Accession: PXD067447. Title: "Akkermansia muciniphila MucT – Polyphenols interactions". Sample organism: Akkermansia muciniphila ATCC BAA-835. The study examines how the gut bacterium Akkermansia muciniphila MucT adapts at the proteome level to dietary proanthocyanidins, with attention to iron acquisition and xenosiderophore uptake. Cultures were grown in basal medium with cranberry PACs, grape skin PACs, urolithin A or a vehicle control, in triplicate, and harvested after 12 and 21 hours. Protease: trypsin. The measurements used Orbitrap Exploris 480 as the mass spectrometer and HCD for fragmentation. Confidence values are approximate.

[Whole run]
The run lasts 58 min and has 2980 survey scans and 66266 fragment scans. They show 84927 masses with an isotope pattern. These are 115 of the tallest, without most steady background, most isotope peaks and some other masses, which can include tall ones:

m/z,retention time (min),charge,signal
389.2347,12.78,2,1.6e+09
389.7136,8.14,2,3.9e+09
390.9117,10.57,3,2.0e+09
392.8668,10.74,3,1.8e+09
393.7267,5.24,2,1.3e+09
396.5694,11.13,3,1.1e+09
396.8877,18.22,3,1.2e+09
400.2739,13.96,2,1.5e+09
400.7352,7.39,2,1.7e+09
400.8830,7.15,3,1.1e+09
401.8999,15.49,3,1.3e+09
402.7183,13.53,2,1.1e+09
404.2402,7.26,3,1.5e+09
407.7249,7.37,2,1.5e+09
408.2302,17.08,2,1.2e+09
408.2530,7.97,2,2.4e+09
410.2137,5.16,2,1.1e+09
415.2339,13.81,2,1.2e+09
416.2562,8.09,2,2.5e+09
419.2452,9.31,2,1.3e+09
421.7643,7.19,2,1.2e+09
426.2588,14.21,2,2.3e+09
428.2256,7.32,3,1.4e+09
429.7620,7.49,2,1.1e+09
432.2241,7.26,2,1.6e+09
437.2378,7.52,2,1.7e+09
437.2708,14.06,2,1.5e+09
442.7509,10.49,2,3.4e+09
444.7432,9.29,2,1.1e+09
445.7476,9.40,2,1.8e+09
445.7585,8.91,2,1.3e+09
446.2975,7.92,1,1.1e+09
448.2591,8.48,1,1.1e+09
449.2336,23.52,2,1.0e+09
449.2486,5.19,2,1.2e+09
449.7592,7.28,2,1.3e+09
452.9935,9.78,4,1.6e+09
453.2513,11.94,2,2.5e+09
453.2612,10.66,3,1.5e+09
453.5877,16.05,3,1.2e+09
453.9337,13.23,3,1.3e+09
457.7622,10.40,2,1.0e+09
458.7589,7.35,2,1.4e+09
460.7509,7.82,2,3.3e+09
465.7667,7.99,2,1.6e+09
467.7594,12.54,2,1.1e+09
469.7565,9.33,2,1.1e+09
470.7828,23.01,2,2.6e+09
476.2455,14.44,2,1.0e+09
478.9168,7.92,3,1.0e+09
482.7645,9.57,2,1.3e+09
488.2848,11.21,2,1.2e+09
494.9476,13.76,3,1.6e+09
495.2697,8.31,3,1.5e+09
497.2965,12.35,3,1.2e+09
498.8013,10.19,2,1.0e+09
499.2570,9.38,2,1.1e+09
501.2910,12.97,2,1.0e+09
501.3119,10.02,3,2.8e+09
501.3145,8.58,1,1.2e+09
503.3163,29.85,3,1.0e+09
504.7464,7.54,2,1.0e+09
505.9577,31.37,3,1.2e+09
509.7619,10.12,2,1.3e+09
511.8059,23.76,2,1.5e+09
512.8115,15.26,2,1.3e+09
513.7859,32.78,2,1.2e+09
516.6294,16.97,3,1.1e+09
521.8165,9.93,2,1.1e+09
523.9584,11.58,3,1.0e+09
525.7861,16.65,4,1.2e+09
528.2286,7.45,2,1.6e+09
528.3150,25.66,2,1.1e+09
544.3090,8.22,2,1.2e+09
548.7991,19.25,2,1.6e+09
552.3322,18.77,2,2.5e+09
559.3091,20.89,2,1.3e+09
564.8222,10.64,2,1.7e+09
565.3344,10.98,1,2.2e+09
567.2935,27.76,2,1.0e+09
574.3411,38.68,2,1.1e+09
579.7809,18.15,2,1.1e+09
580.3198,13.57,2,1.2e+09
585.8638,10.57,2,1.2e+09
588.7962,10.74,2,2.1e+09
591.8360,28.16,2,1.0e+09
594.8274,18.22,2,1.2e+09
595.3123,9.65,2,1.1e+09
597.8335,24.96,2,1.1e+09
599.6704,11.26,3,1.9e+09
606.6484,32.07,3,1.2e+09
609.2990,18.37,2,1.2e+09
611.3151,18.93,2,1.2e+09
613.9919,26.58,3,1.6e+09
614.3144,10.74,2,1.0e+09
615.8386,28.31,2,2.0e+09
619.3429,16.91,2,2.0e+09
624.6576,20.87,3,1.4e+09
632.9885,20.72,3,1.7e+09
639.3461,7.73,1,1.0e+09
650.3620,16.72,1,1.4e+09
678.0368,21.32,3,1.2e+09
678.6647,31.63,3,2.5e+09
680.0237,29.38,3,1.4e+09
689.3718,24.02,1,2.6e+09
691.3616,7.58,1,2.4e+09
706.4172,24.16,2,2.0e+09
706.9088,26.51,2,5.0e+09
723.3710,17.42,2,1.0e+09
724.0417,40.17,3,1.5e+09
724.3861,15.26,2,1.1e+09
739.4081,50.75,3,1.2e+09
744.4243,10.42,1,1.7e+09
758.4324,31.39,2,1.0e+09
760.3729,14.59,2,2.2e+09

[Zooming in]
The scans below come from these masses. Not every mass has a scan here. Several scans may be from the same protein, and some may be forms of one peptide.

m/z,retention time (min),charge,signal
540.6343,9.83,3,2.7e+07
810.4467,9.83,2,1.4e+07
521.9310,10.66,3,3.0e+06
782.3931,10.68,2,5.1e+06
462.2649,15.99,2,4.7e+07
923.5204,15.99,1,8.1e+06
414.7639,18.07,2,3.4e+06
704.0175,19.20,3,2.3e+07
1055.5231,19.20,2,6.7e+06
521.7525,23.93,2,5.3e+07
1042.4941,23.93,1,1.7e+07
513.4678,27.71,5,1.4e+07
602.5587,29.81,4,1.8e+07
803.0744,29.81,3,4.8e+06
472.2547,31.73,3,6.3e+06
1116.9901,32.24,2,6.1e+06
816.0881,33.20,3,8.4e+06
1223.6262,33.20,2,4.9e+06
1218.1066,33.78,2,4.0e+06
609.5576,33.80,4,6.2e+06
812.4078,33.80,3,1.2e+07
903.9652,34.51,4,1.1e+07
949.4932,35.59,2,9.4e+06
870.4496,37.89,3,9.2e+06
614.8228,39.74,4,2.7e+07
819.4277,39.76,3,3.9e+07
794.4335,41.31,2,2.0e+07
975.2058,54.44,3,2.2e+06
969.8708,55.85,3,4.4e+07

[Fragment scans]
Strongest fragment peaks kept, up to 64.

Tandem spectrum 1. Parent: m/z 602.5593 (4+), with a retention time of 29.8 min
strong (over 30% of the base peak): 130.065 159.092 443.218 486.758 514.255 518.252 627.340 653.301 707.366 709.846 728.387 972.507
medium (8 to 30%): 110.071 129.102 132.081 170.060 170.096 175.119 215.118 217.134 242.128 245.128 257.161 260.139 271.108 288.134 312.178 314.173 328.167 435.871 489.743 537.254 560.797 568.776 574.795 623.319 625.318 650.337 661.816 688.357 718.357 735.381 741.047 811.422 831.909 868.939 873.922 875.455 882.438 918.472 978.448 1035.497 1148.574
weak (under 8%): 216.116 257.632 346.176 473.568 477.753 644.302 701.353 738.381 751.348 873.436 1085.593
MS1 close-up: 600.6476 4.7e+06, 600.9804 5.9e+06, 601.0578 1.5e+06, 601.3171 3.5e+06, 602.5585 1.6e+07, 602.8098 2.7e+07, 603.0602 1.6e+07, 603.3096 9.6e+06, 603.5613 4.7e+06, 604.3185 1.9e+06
Fragment annotation: 175.119 is y1 | 312.178 is y2 | 443.218 is y3 | 514.255 is y4 | 257.632 is y4^2+ | 627.340 is y5 | 314.173 is y5^2+ | 728.387 is y6 | 875.455 is y7 | 972.507 is y8 | 486.758 is y8^2+ | 1085.593 is y9 | 811.422 is y13^2+ | 868.939 is y14^2+ | 918.472 is y15^2+ | 650.337 is y16^3+ | 688.357 is y18^3+ | 707.366 is y19^3+ | 741.047 is y20^3+ | 288.134 is b2 | 661.816 is b12^2+ | 718.357 is b13^2+ | 477.753 is y8-H2O^2+ | 653.301 is b12-NH3^2+ | 709.846 is b13-NH3^2+ | 831.909 is b15-NH3^2+ | 260.139 is a2 | 217.134 is PF-CO internal | 245.128 is PF internal | 328.167 is PFT-H2O internal | 346.176 is PFT internal | 537.254 is DHRQ internal | 110.071 is immonium H | 159.092 is immonium W
What it could be: {"WTGGGIVDHRQDIPFTLAMHR": "99%"}
Protein: Lipoate-protein ligase A-like protein (Amuc_1526, B2ULG0)

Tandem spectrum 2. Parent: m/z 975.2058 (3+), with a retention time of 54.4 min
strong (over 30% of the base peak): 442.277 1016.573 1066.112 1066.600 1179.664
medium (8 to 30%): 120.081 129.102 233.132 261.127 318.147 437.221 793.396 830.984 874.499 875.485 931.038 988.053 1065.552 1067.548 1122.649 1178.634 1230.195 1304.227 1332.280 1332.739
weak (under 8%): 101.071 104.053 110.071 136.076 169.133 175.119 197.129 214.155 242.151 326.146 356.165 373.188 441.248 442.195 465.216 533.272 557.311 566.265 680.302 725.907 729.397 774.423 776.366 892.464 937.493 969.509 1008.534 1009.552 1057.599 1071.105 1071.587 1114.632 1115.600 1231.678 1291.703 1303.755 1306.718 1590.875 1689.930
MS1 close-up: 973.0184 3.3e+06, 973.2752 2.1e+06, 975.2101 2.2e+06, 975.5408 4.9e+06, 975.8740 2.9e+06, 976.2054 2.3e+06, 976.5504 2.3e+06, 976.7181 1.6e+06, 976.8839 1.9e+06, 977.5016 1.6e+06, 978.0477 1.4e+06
Fragment annotation: 175.119 is y1 | 442.277 is y4 | 557.311 is y5 | 725.907 is y12^2+ | 830.984 is y14^2+ | 874.499 is y15^2+ | 931.038 is y16^2+ | 988.053 is y17^2+ | 1016.573 is y18^2+ | 1066.112 is y19^2+ | 1122.649 is y20^2+ | 1179.664 is y21^2+ | 1230.195 is y22^2+ | 261.127 is b2 | 318.147 is b3 | 465.216 is b4 | 566.265 is b5 | 680.302 is b6 | 793.396 is b7 | 892.464 is b8 | 441.248 is y7-H2O^2+ | 1057.599 is y19-NH3^2+ | 197.129 is b2-CH4SO | 729.397 is b7-CH4SO | 776.366 is b7-NH3 | 233.132 is a2 | 437.221 is a4 | 969.509 is prec-NH3^3+ | 104.053 is immonium M | 120.081 is immonium F
What it could be: {"M(+15.99)LGFTNIVGNLSPLPELVLWRDPVAR": "99%"}
Protein: Lipoate-protein ligase A-like protein (Amuc_1526, B2ULG0)
Looks chimeric with: QLMLAPNNIFSPASGKPIATPTQDIILGAYFLTHTR (4+), giving 242.151 is b2 | 774.423 is y6 | 937.493 is y7 | 1008.534 is y8 | 1065.552 is y9 | 1178.634 is y10

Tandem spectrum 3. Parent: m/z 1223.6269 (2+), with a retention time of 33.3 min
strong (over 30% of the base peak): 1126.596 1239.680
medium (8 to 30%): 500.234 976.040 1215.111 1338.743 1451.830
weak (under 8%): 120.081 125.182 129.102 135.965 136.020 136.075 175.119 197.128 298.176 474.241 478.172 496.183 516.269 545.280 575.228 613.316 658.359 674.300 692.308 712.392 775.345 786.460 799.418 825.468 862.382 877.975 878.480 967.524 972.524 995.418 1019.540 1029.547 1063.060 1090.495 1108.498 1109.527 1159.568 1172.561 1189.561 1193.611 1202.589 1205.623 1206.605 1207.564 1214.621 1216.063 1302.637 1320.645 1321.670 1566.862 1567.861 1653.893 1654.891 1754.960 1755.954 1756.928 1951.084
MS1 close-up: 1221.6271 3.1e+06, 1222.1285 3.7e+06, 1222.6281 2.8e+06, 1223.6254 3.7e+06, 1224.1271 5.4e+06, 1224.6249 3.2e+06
Fragment annotation: 175.119 is y1 | 474.241 is y5 | 545.280 is y6 | 658.359 is y7 | 786.460 is y8 | 972.524 is y10 | 1029.547 is y11 | 1126.596 is y12 | 1239.680 is y13 | 1338.743 is y14 | 1451.830 is y15 | 1566.862 is y16 | 1653.893 is y17 | 1754.960 is y18 | 877.975 is y18^2+ | 1951.084 is y20 | 976.040 is y20^2+ | 1019.540 is y21^2+ | 1063.060 is y22^2+ | 496.183 is b5 | 692.308 is b7 | 995.418 is b10 | 1108.498 is b11 | 1207.564 is b12 | 1320.645 is b13 | 967.524 is y20-NH3^2+ | 478.172 is b5-H2O | 575.228 is b6-H2O | 674.300 is b7-H2O | 775.345 is b8-H2O | 862.382 is b9-H2O | 1090.495 is b11-H2O | 1189.561 is b12-H2O | 1302.637 is b13-H2O | 1214.621 is prec-H2O^2+ | 1215.111 is prec-NH3^2+ | 197.128 is PV internal | 298.176 is PVT internal | 500.234 is PVTSD internal | 613.316 is PVTSDL internal | 120.081 is immonium F | 878.480 is y18^2+ 13C | 1567.861 is y16 13C | 1654.891 is y17 13C | 1755.954 is y18 13C
What it could be: {"ACFSSPVTSDLVLPGGEKLAGGGQR": "99%"}
Protein: Lipoate-protein ligase A-like protein (Amuc_1526, B2ULG0)

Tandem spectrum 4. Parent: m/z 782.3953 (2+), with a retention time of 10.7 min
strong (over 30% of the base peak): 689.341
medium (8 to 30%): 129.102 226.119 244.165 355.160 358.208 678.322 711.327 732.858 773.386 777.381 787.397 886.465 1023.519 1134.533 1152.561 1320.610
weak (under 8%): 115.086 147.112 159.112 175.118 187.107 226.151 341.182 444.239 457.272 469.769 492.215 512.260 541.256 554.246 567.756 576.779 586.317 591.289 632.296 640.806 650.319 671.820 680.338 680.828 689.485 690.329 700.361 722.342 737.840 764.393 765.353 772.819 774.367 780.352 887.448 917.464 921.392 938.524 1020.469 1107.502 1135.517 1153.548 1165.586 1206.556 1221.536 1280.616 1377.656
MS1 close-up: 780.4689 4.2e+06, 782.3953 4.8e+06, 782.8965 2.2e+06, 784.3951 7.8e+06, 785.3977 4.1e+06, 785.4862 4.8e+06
Fragment annotation: 147.112 is y1 | 244.165 is y2 | 358.208 is y3 | 457.272 is y4 | 586.317 is y5 | 700.361 is y6 | 787.397 is y7 | 886.465 is y8 | 1023.519 is y9 | 512.260 is y9^2+ | 1152.561 is y10 | 576.779 is y10^2+ | 1280.616 is y11 | 640.806 is y11^2+ | 1377.656 is y12 | 689.341 is y12^2+ | 732.858 is y13^2+ | 187.107 is b2 | 541.256 is b5 | 678.322 is b6 | 777.381 is b7 | 1107.502 is b10 | 554.246 is b10^2+ | 1206.556 is b11 | 1320.610 is b12 | 129.102 is y1-H2O | 341.182 is y3-NH3 | 1134.533 is y10-H2O | 1135.517 is y10-NH3 | 632.296 is y11-NH3^2+ | 680.338 is y12-H2O^2+ | 680.828 is y12-NH3^2+ | 159.112 is a2 | 650.319 is a6 | 773.386 is prec-H2O^2+ | 226.119 is PQ internal | 355.160 is PQE internal | 492.215 is PQEH internal | 591.289 is PQEHV internal
What it could be: {"VSPQEHVSNEVNPK": "99%"}
Protein: Fmu (Sun) domain protein (Amuc_0098, B2ULP9)

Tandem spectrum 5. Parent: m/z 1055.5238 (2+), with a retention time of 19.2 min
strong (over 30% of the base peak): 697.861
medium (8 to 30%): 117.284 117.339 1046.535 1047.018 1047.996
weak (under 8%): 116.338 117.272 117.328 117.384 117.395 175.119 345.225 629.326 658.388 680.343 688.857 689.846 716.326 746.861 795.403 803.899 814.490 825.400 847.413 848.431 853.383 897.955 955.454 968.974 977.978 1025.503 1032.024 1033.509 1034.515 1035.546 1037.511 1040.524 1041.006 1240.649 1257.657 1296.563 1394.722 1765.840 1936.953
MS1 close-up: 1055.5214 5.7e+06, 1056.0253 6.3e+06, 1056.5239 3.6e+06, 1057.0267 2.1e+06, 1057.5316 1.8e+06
Fragment annotation: 175.119 is y1 | 345.225 is y3 | 658.388 is y6 | 814.490 is y7 | 1257.657 is y12 | 629.326 is y12^2+ | 1394.722 is y13 | 697.861 is y13^2+ | 803.899 is y15^2+ | 847.413 is y16^2+ | 897.955 is y17^2+ | 716.326 is b7 | 853.383 is b8 | 1296.563 is b13 | 1765.840 is b17 | 1240.649 is y12-NH3 | 688.857 is y13-H2O^2+ | 746.861 is y14-NH3^2+ | 795.403 is y15-NH3^2+ | 1046.535 is prec-H2O^2+ | 1047.018 is prec-NH3^2+
What it could be: {"AIMTSPDHPSGSDRLAEAVR": "90%"}
Protein: 3-deoxy-manno-octulosonate cytidylyltransferase (kdsB, B2ULW9)

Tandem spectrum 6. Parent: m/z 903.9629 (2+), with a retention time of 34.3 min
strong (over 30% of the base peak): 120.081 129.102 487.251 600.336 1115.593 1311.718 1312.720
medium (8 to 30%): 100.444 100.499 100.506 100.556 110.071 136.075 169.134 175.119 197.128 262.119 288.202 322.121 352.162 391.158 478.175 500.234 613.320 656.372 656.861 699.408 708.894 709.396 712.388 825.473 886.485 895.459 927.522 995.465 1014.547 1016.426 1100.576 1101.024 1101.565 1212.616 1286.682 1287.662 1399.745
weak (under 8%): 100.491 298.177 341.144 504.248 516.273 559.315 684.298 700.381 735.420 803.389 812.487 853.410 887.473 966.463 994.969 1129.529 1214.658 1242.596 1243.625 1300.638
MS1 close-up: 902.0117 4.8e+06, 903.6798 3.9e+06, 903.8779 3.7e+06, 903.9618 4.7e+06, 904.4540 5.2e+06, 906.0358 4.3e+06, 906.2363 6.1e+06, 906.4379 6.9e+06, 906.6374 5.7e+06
Compared with scan 3, this peptide measures about 639.33 Da lighter. Moved by the same mass: scan 3's y14 to 699.408 (y7 here), y15 to 812.487 (y8 here), y16 to 927.522 (y9 here), y17 to 1014.547 (y10 here).
Fragment annotation: 487.251 is y5 | 600.336 is y6 | 699.408 is y7 | 812.487 is y8 | 927.522 is y9 | 1014.547 is y10 | 1115.593 is y11 | 1214.658 is y12 | 1311.718 is y13 | 322.121 is b3 | 129.102 is y1-H2O | 478.175 is b5-H2O | 298.177 is PVT internal | 341.144 is PGGE internal | 500.234 is PVTSD internal | 613.320 is PVTSDL internal | 120.081 is immonium F | 1312.720 is y13 13C
What it could be: {"ACFSSPVTSDLVLPGGEK": "90%"}
Protein: Lipoate-protein ligase A-like protein (Amuc_1526, B2ULG0)

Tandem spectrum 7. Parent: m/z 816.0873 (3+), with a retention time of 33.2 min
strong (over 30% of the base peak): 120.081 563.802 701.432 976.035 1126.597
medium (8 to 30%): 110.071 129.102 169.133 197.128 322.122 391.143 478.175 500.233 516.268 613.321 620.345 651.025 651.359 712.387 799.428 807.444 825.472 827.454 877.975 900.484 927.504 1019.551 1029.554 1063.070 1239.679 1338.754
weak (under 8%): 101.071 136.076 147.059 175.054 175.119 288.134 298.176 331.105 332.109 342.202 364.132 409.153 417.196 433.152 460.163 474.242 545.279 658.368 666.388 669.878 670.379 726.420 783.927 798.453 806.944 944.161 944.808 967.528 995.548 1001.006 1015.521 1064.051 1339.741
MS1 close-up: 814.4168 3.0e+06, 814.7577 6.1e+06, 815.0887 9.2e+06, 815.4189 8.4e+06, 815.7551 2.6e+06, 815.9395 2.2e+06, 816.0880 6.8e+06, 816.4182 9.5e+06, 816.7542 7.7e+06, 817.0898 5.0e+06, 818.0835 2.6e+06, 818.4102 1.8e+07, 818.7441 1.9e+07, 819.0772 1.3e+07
Same neutral mass as scan 3, at another charge and at about the same time. The peaks in common include scan 3's y11, y12, y13, y14, y18^2+, y20^2+, y21^2+ and y22^2+.
Fragment annotation: 175.119 is y1 | 474.242 is y5 | 545.279 is y6 | 658.368 is y7 | 1029.554 is y11 | 1126.597 is y12 | 563.802 is y12^2+ | 1239.679 is y13 | 620.345 is y13^2+ | 1338.754 is y14 | 669.878 is y14^2+ | 726.420 is y15^2+ | 783.927 is y16^2+ | 827.454 is y17^2+ | 877.975 is y18^2+ | 927.504 is y19^2+ | 976.035 is y20^2+ | 1019.551 is y21^2+ | 1063.070 is y22^2+ | 175.054 is b2 | 322.122 is b3 | 409.153 is b4 | 1015.521 is b21^2+ | 967.528 is y20-NH3^2+ | 391.143 is b4-H2O | 478.175 is b5-H2O | 147.059 is a2 | 169.133 is PV-CO internal | 197.128 is PV internal | 298.176 is PVT internal | 417.196 is TSDL internal | 500.233 is PVTSD internal | 613.321 is PVTSDL internal | 101.071 is immonium Q | 120.081 is immonium F | 670.379 is y14^2+ 13C
What it could be: {"ACFSSPVTSDLVLPGGEKLAGGGQR": "99%"}
Protein: Lipoate-protein ligase A-like protein (Amuc_1526, B2ULG0)

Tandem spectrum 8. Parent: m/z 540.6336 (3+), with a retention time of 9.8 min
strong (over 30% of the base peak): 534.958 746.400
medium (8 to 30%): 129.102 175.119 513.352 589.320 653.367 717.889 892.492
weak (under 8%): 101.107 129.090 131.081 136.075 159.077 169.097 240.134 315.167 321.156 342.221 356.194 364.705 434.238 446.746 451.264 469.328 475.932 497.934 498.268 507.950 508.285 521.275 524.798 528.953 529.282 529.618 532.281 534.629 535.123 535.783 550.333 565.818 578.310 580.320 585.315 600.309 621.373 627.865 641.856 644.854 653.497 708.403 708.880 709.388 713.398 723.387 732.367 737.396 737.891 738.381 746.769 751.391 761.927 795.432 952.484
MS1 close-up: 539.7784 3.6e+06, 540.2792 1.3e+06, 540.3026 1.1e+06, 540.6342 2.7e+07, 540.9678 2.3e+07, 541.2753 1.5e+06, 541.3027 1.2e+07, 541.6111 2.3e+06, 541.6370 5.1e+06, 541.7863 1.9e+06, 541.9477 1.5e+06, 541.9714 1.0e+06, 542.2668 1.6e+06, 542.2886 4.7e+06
Fragment annotation: 175.119 is y1 | 451.264 is y3 | 550.333 is y4 | 621.373 is y5 | 708.403 is y6 | 795.432 is y7 | 892.492 is y8 | 446.746 is y8^2+ | 524.798 is y9^2+ | 589.320 is y10^2+ | 653.367 is y11^2+ | 717.889 is y12^2+ | 746.400 is y13^2+ | 497.934 is y13^3+ | 315.167 is b3 | 364.705 is b6^2+ | 535.783 is b10^2+ | 585.315 is b11^2+ | 641.856 is b12^2+ | 723.387 is b13^2+ | 321.156 is y2-NH3 | 434.238 is y3-NH3 | 580.320 is y10-H2O^2+ | 644.854 is y11-NH3^2+ | 708.880 is y12-H2O^2+ | 737.396 is y13-H2O^2+ | 737.891 is y13-NH3^2+ | 169.097 is b2-NH3 | 356.194 is b6-NH3^2+ | 101.107 is a1 | 534.629 is prec-H2O^3+ | 534.958 is prec-NH3^3+ | 131.081 is SA-CO internal | 159.077 is SA internal | 136.075 is immonium Y | 498.268 is y13^3+ 13C
What it could be: {"KGEKERPSSAVLYR": "99%"}
Protein: Lipoate-protein ligase A-like protein (Amuc_1526, B2ULG0)

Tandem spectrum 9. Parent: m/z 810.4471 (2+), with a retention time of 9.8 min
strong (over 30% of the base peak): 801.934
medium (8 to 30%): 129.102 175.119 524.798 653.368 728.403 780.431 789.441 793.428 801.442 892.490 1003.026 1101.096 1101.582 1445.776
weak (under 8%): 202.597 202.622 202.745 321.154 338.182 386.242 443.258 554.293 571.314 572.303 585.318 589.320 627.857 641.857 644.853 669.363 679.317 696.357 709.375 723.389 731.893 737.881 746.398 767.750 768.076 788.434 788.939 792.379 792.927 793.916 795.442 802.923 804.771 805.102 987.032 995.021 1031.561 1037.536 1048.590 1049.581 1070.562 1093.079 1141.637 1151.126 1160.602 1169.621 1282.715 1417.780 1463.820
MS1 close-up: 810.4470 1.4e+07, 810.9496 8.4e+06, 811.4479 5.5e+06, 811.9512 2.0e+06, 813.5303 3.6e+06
Same neutral mass as scan 8, in a different charge state and at about the same time. Shared peaks include that scan's b13^2+, y1, y7, y8, y9^2+, y10^2+, y11^2+ and y13^2+.
Fragment annotation: 175.119 is y1 | 338.182 is y2 | 795.442 is y7 | 892.490 is y8 | 1048.590 is y9 | 524.798 is y9^2+ | 589.320 is y10^2+ | 653.368 is y11^2+ | 746.398 is y13^2+ | 443.258 is b4 | 572.303 is b5 | 728.403 is b6 | 1070.562 is b10 | 1169.621 is b11 | 585.318 is b11^2+ | 1282.715 is b12 | 641.857 is b12^2+ | 1445.776 is b13 | 723.389 is b13^2+ | 321.154 is y2-NH3 | 1031.561 is y9-NH3 | 1160.602 is y10-NH3 | 644.853 is y11-NH3^2+ | 709.375 is y12-NH3^2+ | 737.881 is y13-NH3^2+ | 554.293 is b5-H2O | 1141.637 is a11 | 1417.780 is a13 | 801.442 is prec-H2O^2+ | 801.934 is prec-NH3^2+
What it could be: {"KGEKERPSSAVLYR": "99%"}
Protein: Lipoate-protein ligase A-like protein (Amuc_1526, B2ULG0)

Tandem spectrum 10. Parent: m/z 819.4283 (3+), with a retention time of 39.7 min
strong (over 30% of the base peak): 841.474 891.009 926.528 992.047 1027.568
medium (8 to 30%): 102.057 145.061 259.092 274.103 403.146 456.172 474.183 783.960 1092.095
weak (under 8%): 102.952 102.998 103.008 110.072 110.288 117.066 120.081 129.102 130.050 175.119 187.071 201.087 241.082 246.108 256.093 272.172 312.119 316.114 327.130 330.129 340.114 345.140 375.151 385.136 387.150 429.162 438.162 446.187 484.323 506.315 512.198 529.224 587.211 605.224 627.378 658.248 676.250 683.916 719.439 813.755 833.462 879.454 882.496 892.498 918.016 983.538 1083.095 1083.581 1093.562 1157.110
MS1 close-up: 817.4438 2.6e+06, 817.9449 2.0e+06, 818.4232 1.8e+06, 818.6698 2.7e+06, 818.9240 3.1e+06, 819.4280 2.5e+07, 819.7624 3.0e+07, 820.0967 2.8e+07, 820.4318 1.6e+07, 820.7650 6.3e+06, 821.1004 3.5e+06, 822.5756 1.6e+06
Fragment annotation: 175.119 is y1 | 484.323 is y4 | 506.315 is y8^2+ | 627.378 is y10^2+ | 683.916 is y11^2+ | 719.439 is y12^2+ | 783.960 is y13^2+ | 841.474 is y14^2+ | 891.009 is y15^2+ | 926.528 is y16^2+ | 992.047 is y17^2+ | 1027.568 is y18^2+ | 1092.095 is y19^2+ | 145.061 is b2 | 274.103 is b3 | 403.146 is b4 | 474.183 is b5 | 605.224 is b6 | 882.496 is y15-NH3^2+ | 918.016 is y16-NH3^2+ | 983.538 is y17-NH3^2+ | 1083.581 is y19-NH3^2+ | 256.093 is b3-H2O | 385.136 is b4-H2O | 456.172 is b5-H2O | 587.211 is b6-H2O | 658.248 is b7-H2O | 117.066 is a2 | 246.108 is a3 | 375.151 is a4 | 446.187 is a5 | 813.755 is prec-NH3^3+ | 187.071 is GE internal | 201.087 is EA internal | 241.082 is EE-H2O internal | 259.092 is EE internal | 312.119 is EEA-H2O internal | 316.114 is GEE internal | 330.129 is EEA internal | 387.150 is GEEA internal | 102.057 is immonium E
What it could be: {"SGEEAMAVDEALLEWGRKPVLR": "99%"}
Protein: Lipoate-protein ligase A-like protein (Amuc_1526, B2ULG0)

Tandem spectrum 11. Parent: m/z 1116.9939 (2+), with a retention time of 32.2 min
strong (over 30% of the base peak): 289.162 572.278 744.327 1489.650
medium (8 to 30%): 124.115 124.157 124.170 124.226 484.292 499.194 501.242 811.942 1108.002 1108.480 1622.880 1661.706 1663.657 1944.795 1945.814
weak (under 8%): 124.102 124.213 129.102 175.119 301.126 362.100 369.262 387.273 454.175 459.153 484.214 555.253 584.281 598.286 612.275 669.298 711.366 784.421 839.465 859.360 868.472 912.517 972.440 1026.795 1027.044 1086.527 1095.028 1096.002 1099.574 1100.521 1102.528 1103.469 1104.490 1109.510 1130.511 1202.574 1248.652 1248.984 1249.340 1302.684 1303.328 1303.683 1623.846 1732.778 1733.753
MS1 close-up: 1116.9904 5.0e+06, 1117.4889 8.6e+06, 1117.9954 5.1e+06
Fragment annotation: 175.119 is y1 | 289.162 is y3 | 501.242 is y5 | 572.278 is y6 | 744.327 is y8 | 859.360 is y9 | 972.440 is y10 | 369.262 is b3 | 484.292 is b4 | 1489.650 is b13 | 1661.706 is b15 | 1944.795 is b18 | 484.214 is y5-NH3 | 555.253 is y6-NH3 | 669.298 is y7-H2O | 1108.480 is prec-NH3^2+ | 1945.814 is b18 13C
What it could be: {"VLRDCDVE(-18.01)CVM(+15.99)LDGDAPDGGR": "25%", "VLRDCD(-18.01)VECVM(+15.99)LDGDAPDGGR": "15%"}
Protein: Lipoate-protein ligase A-like protein (Amuc_1526, B2ULG0), if the peptide is right

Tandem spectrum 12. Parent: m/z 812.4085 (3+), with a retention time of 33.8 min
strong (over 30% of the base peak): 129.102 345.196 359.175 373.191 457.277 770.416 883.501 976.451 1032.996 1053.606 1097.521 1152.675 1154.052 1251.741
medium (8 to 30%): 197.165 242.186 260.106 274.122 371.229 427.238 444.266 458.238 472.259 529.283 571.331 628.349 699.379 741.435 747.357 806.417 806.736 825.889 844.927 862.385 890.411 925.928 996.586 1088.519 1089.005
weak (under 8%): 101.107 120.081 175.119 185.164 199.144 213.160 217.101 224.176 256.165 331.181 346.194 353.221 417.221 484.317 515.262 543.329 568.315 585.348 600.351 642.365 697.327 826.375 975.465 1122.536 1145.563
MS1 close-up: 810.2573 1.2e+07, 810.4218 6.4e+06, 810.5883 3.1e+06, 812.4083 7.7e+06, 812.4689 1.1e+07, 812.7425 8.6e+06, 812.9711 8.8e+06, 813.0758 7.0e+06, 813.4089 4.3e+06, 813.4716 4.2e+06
Fragment annotation: 175.119 is y1 | 417.221 is y4 | 747.357 is y7 | 862.385 is y8 | 975.465 is y9 | 1122.536 is y10 | 825.889 is y14^2+ | 890.411 is y15^2+ | 925.928 is y16^2+ | 976.451 is y17^2+ | 1032.996 is y18^2+ | 1097.521 is y19^2+ | 1154.052 is y20^2+ | 242.186 is b2 | 371.229 is b3 | 484.317 is b4 | 844.927 is b14^2+ | 1088.519 is y19-H2O^2+ | 1089.005 is y19-NH3^2+ | 224.176 is b2-H2O | 353.221 is b3-H2O | 101.107 is a1 | 806.736 is prec-NH3^3+ | 120.081 is immonium F
What it could be: {"KLELTAEQERDFLDAMQAGNR": "99%"}
Protein: Fmu (Sun) domain protein (Amuc_0098, B2ULP9)
Looks chimeric with: ICGVVVGIIANQPNVK (2+), giving 217.101 is b2 | 274.122 is b3 | 373.191 is b4 | 457.277 is y4 | 472.259 is b5 | 571.331 is b6 | 628.349 is b7 | 699.379 is y6 | 741.435 is b8 | 770.416 is y7 | 883.501 is y8 | 996.586 is y9 | 1053.606 is y10 | 1152.675 is y11 | 1251.741 is y12

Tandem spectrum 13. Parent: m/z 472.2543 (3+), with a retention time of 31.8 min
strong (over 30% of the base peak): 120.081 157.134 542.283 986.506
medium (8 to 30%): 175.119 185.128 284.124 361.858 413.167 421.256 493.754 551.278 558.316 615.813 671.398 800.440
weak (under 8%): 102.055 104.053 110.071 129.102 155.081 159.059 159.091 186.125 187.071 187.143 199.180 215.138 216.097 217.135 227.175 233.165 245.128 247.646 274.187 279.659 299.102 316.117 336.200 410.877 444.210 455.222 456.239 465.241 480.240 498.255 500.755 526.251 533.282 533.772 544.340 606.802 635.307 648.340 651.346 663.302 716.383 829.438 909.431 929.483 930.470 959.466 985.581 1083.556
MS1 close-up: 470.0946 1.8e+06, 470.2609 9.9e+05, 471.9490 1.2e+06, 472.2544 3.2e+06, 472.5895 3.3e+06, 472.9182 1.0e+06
Fragment annotation: 175.119 is y1 | 274.187 is y2 | 421.256 is y3 | 558.316 is y4 | 279.659 is y4^2+ | 671.398 is y5 | 336.200 is y5^2+ | 800.440 is y6 | 929.483 is y7 | 465.241 is y7^2+ | 986.506 is y8 | 493.754 is y8^2+ | 1083.556 is y9 | 542.283 is y9^2+ | 361.858 is y9^3+ | 615.813 is y10^2+ | 410.877 is y10^3+ | 185.128 is b2 | 456.239 is y7-H2O^2+ | 533.282 is y9-H2O^2+ | 533.772 is y9-NH3^2+ | 157.134 is a2 | 155.081 is PG internal | 187.071 is GE internal | 217.135 is FP-CO internal | 245.128 is FP internal | 284.124 is PGE internal | 413.167 is PGEE internal | 526.251 is PGEEL internal | 102.055 is immonium E | 110.071 is immonium H | 120.081 is immonium F
What it could be: {"AIFPGEELHFVR": "99%"}
Protein: Lipoate-protein ligase A-like protein (Amuc_1526, B2ULG0)

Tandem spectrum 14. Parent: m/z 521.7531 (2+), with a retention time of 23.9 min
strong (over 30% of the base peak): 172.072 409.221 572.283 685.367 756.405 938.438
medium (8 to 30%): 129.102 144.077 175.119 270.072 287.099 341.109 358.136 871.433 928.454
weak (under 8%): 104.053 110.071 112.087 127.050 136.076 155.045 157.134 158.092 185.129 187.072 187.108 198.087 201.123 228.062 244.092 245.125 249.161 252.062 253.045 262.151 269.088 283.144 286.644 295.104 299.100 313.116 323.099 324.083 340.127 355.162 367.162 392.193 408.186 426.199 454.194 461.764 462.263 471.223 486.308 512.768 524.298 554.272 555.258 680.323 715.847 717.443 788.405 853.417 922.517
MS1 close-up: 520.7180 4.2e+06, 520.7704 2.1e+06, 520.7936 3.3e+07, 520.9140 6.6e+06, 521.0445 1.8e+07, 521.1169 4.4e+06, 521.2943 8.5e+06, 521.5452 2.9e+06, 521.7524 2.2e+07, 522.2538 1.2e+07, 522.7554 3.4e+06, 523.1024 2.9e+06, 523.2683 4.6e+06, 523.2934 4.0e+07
Fragment annotation: 175.119 is y1 | 262.151 is y2 | 409.221 is y3 | 572.283 is y4 | 286.644 is y4^2+ | 685.367 is y5 | 756.405 is y6 | 871.433 is y7 | 928.454 is y8 | 172.072 is b2 | 287.099 is b3 | 358.136 is b4 | 471.223 is b5 | 158.092 is y1-NH3 | 245.125 is y2-NH3 | 392.193 is y3-NH3 | 554.272 is y4-H2O | 555.258 is y4-NH3 | 853.417 is y7-H2O | 155.045 is b2-NH3 | 269.088 is b3-H2O | 270.072 is b3-NH3 | 340.127 is b4-H2O | 341.109 is b4-NH3 | 454.194 is b5-NH3 | 144.077 is a2 | 157.134 is AL-CO internal | 185.129 is AL internal | 187.072 is DA internal | 244.092 is GDA internal | 112.087 is immonium R-NH3 | 136.076 is immonium Y
What it could be: {"NGDALYFSR": "99%"}
Protein: 3-deoxy-manno-octulosonate cytidylyltransferase (kdsB, B2ULW9)

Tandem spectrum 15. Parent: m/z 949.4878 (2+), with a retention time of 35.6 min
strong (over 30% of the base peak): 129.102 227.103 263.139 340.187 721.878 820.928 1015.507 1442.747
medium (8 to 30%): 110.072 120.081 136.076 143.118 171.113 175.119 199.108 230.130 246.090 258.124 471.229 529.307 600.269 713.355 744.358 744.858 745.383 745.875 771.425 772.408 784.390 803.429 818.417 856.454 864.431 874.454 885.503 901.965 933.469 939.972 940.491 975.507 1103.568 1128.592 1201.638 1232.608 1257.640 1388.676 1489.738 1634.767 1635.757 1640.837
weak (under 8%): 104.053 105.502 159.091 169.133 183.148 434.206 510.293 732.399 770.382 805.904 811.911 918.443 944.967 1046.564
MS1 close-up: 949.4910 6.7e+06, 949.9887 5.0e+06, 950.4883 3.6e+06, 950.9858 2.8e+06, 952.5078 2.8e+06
Fragment annotation: 175.119 is y1 | 874.454 is y7 | 975.507 is y8 | 1103.568 is y9 | 1232.608 is y10 | 1442.747 is y12 | 721.878 is y12^2+ | 772.408 is y13^2+ | 1640.837 is y14 | 820.928 is y14^2+ | 856.454 is y15^2+ | 258.124 is b2 | 230.130 is a2 | 940.491 is prec-H2O^2+ | 340.187 is PLE internal | 159.091 is immonium W
What it could be: {"WAPTPLEQTESLEQLR": "99%"}
Protein: 3-deoxy-manno-octulosonate cytidylyltransferase (kdsB, B2ULW9)

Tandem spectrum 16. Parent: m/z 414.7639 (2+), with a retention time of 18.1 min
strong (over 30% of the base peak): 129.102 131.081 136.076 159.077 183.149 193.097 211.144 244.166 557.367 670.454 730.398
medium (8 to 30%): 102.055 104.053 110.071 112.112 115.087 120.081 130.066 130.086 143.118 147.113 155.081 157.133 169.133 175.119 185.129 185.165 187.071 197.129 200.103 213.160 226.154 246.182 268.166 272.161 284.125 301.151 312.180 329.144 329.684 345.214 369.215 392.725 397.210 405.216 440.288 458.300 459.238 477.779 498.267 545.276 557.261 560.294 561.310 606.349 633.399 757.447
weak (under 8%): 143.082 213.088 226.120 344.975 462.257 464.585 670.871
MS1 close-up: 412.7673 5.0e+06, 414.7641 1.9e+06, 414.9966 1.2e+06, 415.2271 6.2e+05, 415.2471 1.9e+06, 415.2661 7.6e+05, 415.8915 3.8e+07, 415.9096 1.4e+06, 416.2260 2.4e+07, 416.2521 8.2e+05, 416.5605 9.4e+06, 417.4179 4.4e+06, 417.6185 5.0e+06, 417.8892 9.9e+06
Fragment annotation: 147.113 is y1 | 244.166 is y2 | 345.214 is y3 | 458.300 is y4 | 557.367 is y5 | 670.454 is y6 | 159.077 is b2 | 272.161 is b3 | 129.102 is y1-H2O | 130.086 is y1-NH3 | 226.154 is y2-H2O | 440.288 is y4-H2O | 131.081 is a2
What it could be: {"SALVITPK": "99%"}
Protein: Fmu (Sun) domain protein (Amuc_0098, B2ULP9)

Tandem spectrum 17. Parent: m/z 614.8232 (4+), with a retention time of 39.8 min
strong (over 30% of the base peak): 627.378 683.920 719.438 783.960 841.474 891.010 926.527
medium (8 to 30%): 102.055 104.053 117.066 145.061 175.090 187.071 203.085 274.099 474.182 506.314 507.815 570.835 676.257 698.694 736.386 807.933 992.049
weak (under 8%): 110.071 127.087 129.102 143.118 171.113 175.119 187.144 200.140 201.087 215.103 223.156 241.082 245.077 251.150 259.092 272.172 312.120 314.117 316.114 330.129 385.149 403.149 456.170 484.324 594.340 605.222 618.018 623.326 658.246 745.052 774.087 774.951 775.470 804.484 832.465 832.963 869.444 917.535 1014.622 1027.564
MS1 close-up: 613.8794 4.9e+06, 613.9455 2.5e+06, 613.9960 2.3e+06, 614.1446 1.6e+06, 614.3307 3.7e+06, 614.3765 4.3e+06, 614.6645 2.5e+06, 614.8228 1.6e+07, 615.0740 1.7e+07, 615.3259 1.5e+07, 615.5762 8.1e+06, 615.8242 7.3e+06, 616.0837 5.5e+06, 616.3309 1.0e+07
Same neutral mass as scan 10, at another charge and at about the same time. Shared peaks include that scan's y11^2+, y12^2+, y13^2+, y14^2+, y15^2+, y16^2+, y17^2+ and y18^2+.
Fragment annotation: 175.119 is y1 | 484.324 is y4 | 506.314 is y8^2+ | 570.835 is y9^2+ | 627.378 is y10^2+ | 683.920 is y11^2+ | 719.438 is y12^2+ | 783.960 is y13^2+ | 841.474 is y14^2+ | 891.010 is y15^2+ | 594.340 is y15^3+ | 926.527 is y16^2+ | 618.018 is y16^3+ | 992.049 is y17^2+ | 1027.564 is y18^2+ | 145.061 is b2 | 403.149 is b4 | 474.182 is b5 | 605.222 is b6 | 676.257 is b7 | 774.951 is y13-H2O^2+ | 832.465 is y14-H2O^2+ | 832.963 is y14-NH3^2+ | 456.170 is b5-H2O | 658.246 is b7-H2O | 117.066 is a2 | 143.118 is AV-CO internal | 171.113 is AV internal | 175.090 is AM-CO internal | 187.071 is GE internal | 201.087 is EA internal | 203.085 is AM internal | 215.103 is VD internal | 241.082 is EE-H2O internal | 245.077 is DE internal | 259.092 is EE internal | 312.120 is EEA-H2O internal | 316.114 is GEE internal | 330.129 is EEA internal | 102.055 is immonium E | 104.053 is immonium M
What it could be: {"SGEEAMAVDEALLEWGRKPVLR": "99%"}
Protein: Lipoate-protein ligase A-like protein (Amuc_1526, B2ULG0)

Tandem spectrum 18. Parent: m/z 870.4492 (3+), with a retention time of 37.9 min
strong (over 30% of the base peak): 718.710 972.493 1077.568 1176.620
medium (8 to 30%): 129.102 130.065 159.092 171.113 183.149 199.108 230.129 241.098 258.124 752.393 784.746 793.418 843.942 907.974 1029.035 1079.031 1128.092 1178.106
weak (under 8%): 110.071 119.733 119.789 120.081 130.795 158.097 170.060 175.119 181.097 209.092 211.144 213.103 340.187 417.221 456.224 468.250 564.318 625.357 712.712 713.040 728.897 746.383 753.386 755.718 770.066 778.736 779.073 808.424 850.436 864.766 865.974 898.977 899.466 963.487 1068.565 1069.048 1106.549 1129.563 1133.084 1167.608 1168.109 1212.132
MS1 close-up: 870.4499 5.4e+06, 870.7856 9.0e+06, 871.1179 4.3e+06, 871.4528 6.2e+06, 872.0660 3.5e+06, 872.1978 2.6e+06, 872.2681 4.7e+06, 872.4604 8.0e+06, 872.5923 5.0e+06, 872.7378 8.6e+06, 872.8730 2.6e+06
Against scan 15, this peptide measures about 711.36 Da heavier. Recurring here: that scan's b2 and y1. Shifted by that mass, divided by the ion's charge: scan 15's y12^2+ to 1077.568 (y19^2+ here), y13^2+ to 1128.092 (y20^2+ here), y14^2+ to 1176.620 (y21^2+ here), y15^2+ to 1212.132 (y22^2+ here).
Fragment annotation: 175.119 is y1 | 417.221 is y4 | 564.318 is y10^2+ | 728.897 is y13^2+ | 793.418 is y14^2+ | 843.942 is y15^2+ | 907.974 is y16^2+ | 972.493 is y17^2+ | 1029.035 is y18^2+ | 1077.568 is y19^2+ | 1128.092 is y20^2+ | 752.393 is y20^3+ | 1176.620 is y21^2+ | 784.746 is y21^3+ | 1212.132 is y22^2+ | 808.424 is y22^3+ | 258.124 is b2 | 456.224 is b4 | 899.466 is y16-NH3^2+ | 963.487 is y17-H2O^2+ | 1068.565 is y19-H2O^2+ | 1069.048 is y19-NH3^2+ | 1167.608 is y21-H2O^2+ | 1168.109 is y21-NH3^2+ | 230.129 is a2 | 864.766 is prec-NH3^3+ | 171.113 is PT-CO internal | 181.097 is PT-H2O internal | 183.149 is PL-CO internal | 199.108 is PT internal | 211.144 is PL internal | 340.187 is PLE internal | 159.092 is immonium W
What it could be: {"WAPTPLEQTESLEQLRALENGAR": "99%"}
Protein: 3-deoxy-manno-octulosonate cytidylyltransferase (kdsB, B2ULW9)

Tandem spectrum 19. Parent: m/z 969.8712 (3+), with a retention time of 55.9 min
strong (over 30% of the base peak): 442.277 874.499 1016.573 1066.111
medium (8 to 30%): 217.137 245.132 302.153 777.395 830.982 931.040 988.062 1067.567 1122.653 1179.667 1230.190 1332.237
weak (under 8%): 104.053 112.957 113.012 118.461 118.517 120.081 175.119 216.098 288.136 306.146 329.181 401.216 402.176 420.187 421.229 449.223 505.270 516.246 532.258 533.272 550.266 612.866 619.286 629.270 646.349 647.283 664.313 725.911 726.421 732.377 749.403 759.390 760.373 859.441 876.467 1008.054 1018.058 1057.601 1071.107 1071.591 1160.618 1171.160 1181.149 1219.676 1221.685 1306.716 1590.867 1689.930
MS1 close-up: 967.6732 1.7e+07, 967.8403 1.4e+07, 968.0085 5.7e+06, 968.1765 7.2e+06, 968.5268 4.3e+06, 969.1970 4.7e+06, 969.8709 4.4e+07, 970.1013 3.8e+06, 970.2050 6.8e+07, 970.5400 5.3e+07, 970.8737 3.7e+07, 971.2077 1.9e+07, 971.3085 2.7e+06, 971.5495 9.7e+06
Relative to scan 2, this peptide measures about 16.00 Da lighter. The peaks in common include that scan's y15^2+, y16^2+, y17^2+, y18^2+, y19^2+, y20^2+, y21^2+ and y22^2+. Shifted by that mass: that scan's b4 to 449.223, b5 to 550.266, b6 to 664.313, b7 to 777.395, b8 to 876.467.
Fragment annotation: 175.119 is y1 | 442.277 is y4 | 612.866 is y10^2+ | 725.911 is y12^2+ | 830.982 is y14^2+ | 874.499 is y15^2+ | 931.040 is y16^2+ | 988.062 is y17^2+ | 1016.573 is y18^2+ | 1066.111 is y19^2+ | 1122.653 is y20^2+ | 1179.667 is y21^2+ | 1230.190 is y22^2+ | 1332.237 is y24^2+ | 245.132 is b2 | 302.153 is b3 | 449.223 is b4 | 550.266 is b5 | 664.313 is b6 | 777.395 is b7 | 876.467 is b8 | 1160.618 is b11 | 1008.054 is y18-NH3^2+ | 1057.601 is y19-NH3^2+ | 1171.160 is y21-NH3^2+ | 1221.685 is y22-NH3^2+ | 532.258 is b5-H2O | 647.283 is b6-NH3 | 759.390 is b7-H2O | 760.373 is b7-NH3 | 859.441 is b8-NH3 | 217.137 is a2 | 421.229 is a4 | 749.403 is a7 | 216.098 is TN internal | 288.136 is GFT-H2O internal | 306.146 is GFT internal | 329.181 is TNI internal | 420.187 is GFTN internal | 104.053 is immonium M | 120.081 is immonium F
What it could be: {"MLGFTNIVGNLSPLPELVLWRDPVAR": "99%"}
Protein: Lipoate-protein ligase A-like protein (Amuc_1526, B2ULG0)

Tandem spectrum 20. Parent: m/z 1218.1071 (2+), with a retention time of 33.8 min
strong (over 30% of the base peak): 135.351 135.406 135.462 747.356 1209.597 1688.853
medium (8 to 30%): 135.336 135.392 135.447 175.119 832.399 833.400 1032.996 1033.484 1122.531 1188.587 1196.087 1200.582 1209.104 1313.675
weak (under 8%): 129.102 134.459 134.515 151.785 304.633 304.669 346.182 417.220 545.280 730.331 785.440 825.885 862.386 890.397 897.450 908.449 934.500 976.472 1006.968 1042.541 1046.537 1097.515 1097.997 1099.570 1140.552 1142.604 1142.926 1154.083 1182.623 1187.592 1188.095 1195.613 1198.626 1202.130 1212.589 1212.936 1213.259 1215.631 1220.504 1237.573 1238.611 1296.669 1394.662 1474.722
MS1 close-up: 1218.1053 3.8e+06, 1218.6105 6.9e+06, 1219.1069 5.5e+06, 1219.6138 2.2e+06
The same neutral mass as scan 12, in a different charge state and at about the same time. Recurring here: scan 12's y4, y7, y8, y10, y14^2+, y15^2+, y18^2+ and y19^2+.
Fragment annotation: 175.119 is y1 | 346.182 is y3 | 417.220 is y4 | 545.280 is y5 | 747.356 is y7 | 862.386 is y8 | 1122.531 is y10 | 1237.573 is y11 | 825.885 is y14^2+ | 890.397 is y15^2+ | 1032.996 is y18^2+ | 1097.515 is y19^2+ | 785.440 is b7 | 1042.541 is b9 | 1198.626 is b10 | 1313.675 is b11 | 1688.853 is b14 | 730.331 is y7-NH3 | 1209.104 is prec-H2O^2+ | 1209.597 is prec-NH3^2+
What it could be: {"KLELTAEQERDFLDAMQAGNR": "99%"}
Protein: Fmu (Sun) domain protein (Amuc_0098, B2ULP9)

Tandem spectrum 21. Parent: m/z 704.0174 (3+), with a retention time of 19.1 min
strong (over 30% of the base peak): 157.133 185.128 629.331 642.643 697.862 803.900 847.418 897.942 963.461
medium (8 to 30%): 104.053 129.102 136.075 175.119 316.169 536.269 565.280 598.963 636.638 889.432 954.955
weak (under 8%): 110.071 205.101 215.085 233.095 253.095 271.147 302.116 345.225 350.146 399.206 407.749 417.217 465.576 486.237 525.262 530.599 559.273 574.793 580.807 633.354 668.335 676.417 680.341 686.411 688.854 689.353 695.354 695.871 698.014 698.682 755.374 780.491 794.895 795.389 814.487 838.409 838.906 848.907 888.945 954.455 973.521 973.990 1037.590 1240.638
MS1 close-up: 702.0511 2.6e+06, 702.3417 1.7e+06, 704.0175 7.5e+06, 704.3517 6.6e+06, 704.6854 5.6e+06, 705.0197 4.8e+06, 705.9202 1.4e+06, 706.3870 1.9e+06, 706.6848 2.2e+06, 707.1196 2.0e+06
The same neutral mass as scan 5, in a different charge state and at about the same time. The peaks in common include that scan's y1, y3, y7, y12^2+, y13^2+, y15^2+, y16^2+ and y17^2+.
Fragment annotation: 175.119 is y1 | 345.225 is y3 | 814.487 is y7 | 407.749 is y7^2+ | 580.807 is y11^2+ | 629.331 is y12^2+ | 697.862 is y13^2+ | 755.374 is y14^2+ | 803.900 is y15^2+ | 847.418 is y16^2+ | 897.942 is y17^2+ | 598.963 is y17^3+ | 963.461 is y18^2+ | 642.643 is y18^3+ | 680.341 is y19^3+ | 185.128 is b2 | 316.169 is b3 | 417.217 is b4 | 1240.638 is y12-NH3 | 688.854 is y13-H2O^2+ | 689.353 is y13-NH3^2+ | 794.895 is y15-H2O^2+ | 795.389 is y15-NH3^2+ | 838.409 is y16-H2O^2+ | 838.906 is y16-NH3^2+ | 889.432 is y17-NH3^2+ | 954.455 is y18-H2O^2+ | 954.955 is y18-NH3^2+ | 399.206 is b4-H2O | 486.237 is b5-H2O | 157.133 is a2 | 698.014 is prec-H2O^3+ | 205.101 is MT-CO internal | 215.085 is MT-H2O internal | 233.095 is MT internal | 253.095 is DH internal | 350.146 is PDH internal | 104.053 is immonium M | 110.071 is immonium H
What it could be: {"AIMTSPDHPSGSDRLAEAVR": "99%"}
Protein: 3-deoxy-manno-octulosonate cytidylyltransferase (kdsB, B2ULW9)

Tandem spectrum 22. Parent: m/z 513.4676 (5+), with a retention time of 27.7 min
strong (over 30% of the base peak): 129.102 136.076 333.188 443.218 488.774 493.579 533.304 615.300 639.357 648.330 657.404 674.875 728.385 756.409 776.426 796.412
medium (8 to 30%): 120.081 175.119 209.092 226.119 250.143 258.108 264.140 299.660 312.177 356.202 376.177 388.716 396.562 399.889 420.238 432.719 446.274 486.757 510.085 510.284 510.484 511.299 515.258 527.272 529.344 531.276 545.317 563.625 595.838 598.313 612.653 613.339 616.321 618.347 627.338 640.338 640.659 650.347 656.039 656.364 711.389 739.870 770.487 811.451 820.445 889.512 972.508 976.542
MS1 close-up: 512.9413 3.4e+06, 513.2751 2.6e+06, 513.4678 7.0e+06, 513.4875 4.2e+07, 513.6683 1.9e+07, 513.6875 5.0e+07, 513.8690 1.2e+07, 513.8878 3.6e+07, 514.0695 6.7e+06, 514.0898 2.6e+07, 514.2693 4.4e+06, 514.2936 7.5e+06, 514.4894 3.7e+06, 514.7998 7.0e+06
Compared with scan 1, this peptide measures about 156.09 Da heavier. Shared peaks include that scan's y1, y2, y3, y5, y8, y8^2+ and y16^3+. Shifted by that mass, divided by the ion's charge: scan 1's b12^2+ to 739.870 (b13^2+ here), b13^2+ to 796.412 (b14^2+ here).
Fragment annotation: 175.119 is y1 | 312.177 is y2 | 443.218 is y3 | 627.338 is y5 | 972.508 is y8 | 486.757 is y8^2+ | 650.347 is y16^3+ | 615.300 is b6 | 728.385 is b7 | 739.870 is b13^2+ | 493.579 is b13^3+ | 796.412 is b14^2+ | 531.276 is b14^3+ | 563.625 is b15^3+ | 612.653 is b16^3+ | 120.081 is immonium F
What it could be: {"RWTGGGIVDHRQDIPFTLAMHR": "90%"}
Protein: Lipoate-protein ligase A-like protein (Amuc_1526, B2ULG0)
Looks chimeric with: NKFHALVNKYASTLSIKDSLSAR (5+), giving 333.188 is y3 | 446.274 is y4 | 527.272 is b4 | 533.304 is y5 | 598.313 is b5 | 648.330 is y6 | 711.389 is b6 | 776.426 is y7 | 889.512 is y8 | 976.542 is y9

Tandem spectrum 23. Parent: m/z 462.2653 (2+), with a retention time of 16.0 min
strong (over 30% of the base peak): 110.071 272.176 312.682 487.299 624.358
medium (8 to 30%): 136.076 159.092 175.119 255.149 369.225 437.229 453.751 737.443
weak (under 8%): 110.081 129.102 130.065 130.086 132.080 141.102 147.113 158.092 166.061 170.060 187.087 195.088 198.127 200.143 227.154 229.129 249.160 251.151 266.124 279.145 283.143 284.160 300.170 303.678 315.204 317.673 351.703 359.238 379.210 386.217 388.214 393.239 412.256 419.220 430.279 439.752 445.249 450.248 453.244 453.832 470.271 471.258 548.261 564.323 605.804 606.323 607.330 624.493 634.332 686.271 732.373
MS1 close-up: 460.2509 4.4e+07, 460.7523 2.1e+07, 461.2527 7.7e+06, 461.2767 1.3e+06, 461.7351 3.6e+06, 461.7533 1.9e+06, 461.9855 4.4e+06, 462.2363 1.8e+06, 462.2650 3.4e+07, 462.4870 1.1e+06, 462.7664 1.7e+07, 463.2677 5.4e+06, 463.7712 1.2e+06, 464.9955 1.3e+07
Fragment annotation: 175.119 is y1 | 359.238 is y3 | 430.279 is y4 | 487.299 is y5 | 624.358 is y6 | 312.682 is y6^2+ | 737.443 is y7 | 369.225 is y7^2+ | 300.170 is b2 | 437.229 is b3 | 158.092 is y1-NH3 | 229.129 is y2-NH3 | 470.271 is y5-NH3 | 607.330 is y6-NH3 | 419.220 is b3-H2O | 272.176 is a2 | 453.751 is prec-NH3^2+ | 195.088 is HG internal | 251.151 is IH internal | 266.124 is HGA internal | 379.210 is IHGA internal | 110.071 is immonium H | 159.092 is immonium W
What it could be: {"WIHGALAR": "99%"}
Protein: Lipoate-protein ligase A-like protein (Amuc_1526, B2ULG0)

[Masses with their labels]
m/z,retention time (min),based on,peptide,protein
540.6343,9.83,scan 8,KGEKERPSSAVLYR,Lipoate-protein ligase A-like protein (B2ULG0)
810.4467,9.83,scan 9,KGEKERPSSAVLYR,Lipoate-protein ligase A-like protein (B2ULG0)
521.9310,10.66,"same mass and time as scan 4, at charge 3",VSPQEHVSNEVNPK,Fmu (Sun) domain protein (B2ULP9)
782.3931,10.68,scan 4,VSPQEHVSNEVNPK,Fmu (Sun) domain protein (B2ULP9)
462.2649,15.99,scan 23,WIHGALAR,Lipoate-protein ligase A-like protein (B2ULG0)
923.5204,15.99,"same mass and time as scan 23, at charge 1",WIHGALAR,Lipoate-protein ligase A-like protein (B2ULG0)
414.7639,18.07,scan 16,SALVITPK,Fmu (Sun) domain protein (B2ULP9)
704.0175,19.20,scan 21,AIMTSPDHPSGSDRLAEAVR,kdsB
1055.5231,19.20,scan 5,AIMTSPDHPSGSDRLAEAVR,kdsB
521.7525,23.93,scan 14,NGDALYFSR,kdsB
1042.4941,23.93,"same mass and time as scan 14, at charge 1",NGDALYFSR,kdsB
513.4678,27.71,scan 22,RWTGGGIVDHRQDIPFTLAMHR,Lipoate-protein ligase A-like protein (B2ULG0)
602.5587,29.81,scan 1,WTGGGIVDHRQDIPFTLAMHR,Lipoate-protein ligase A-like protein (B2ULG0)
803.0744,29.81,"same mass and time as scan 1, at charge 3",WTGGGIVDHRQDIPFTLAMHR,Lipoate-protein ligase A-like protein (B2ULG0)
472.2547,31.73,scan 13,AIFPGEELHFVR,Lipoate-protein ligase A-like protein (B2ULG0)
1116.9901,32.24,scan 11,VLRDCDVE(-18.01)CVM(+15.99)LDGDAPDGGR (only a guess),"Lipoate-protein ligase A-like protein (B2ULG0), if the peptide is right"
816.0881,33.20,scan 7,ACFSSPVTSDLVLPGGEKLAGGGQR,Lipoate-protein ligase A-like protein (B2ULG0)
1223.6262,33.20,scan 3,ACFSSPVTSDLVLPGGEKLAGGGQR,Lipoate-protein ligase A-like protein (B2ULG0)
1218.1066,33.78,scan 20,KLELTAEQERDFLDAMQAGNR,Fmu (Sun) domain protein (B2ULP9)
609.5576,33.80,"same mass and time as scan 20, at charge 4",KLELTAEQERDFLDAMQAGNR,Fmu (Sun) domain protein (B2ULP9)
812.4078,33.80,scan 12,KLELTAEQERDFLDAMQAGNR,Fmu (Sun) domain protein (B2ULP9)
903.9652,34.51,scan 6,ACFSSPVTSDLVLPGGEK,Lipoate-protein ligase A-like protein (B2ULG0)
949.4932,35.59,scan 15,WAPTPLEQTESLEQLR,kdsB
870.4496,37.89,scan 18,WAPTPLEQTESLEQLRALENGAR,kdsB
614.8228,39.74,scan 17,SGEEAMAVDEALLEWGRKPVLR,Lipoate-protein ligase A-like protein (B2ULG0)
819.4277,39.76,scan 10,SGEEAMAVDEALLEWGRKPVLR,Lipoate-protein ligase A-like protein (B2ULG0)
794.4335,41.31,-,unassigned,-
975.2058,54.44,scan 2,M(+15.99)LGFTNIVGNLSPLPELVLWRDPVAR,Lipoate-protein ligase A-like protein (B2ULG0)
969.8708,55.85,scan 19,MLGFTNIVGNLSPLPELVLWRDPVAR,Lipoate-protein ligase A-like protein (B2ULG0)

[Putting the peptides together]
- Scans 1, 2, 3, 6, 7, 8, 9, 10, 13, 17, 19, 22 and 23: 9 peptides of Lipoate-protein ligase A-like protein (Amuc_1526, B2ULG0). These scans cover residues 1-48, 70-125 and 147-171 of its 246 residues. Scan 11 may belong here too.
- Scans 4, 12, 16 and 20: 3 peptides of Fmu (Sun) domain protein (Amuc_0098, B2ULP9). These scans cover residues 12-32, 35-42 and 130-143 of its 322 residues.
- Scans 5, 14, 15, 18 and 21: 4 peptides of 3-deoxy-manno-octulosonate cytidylyltransferase (kdsB, B2ULW9). These scans cover residues 72-91, 155-163 and 197-219 of its 249 residues.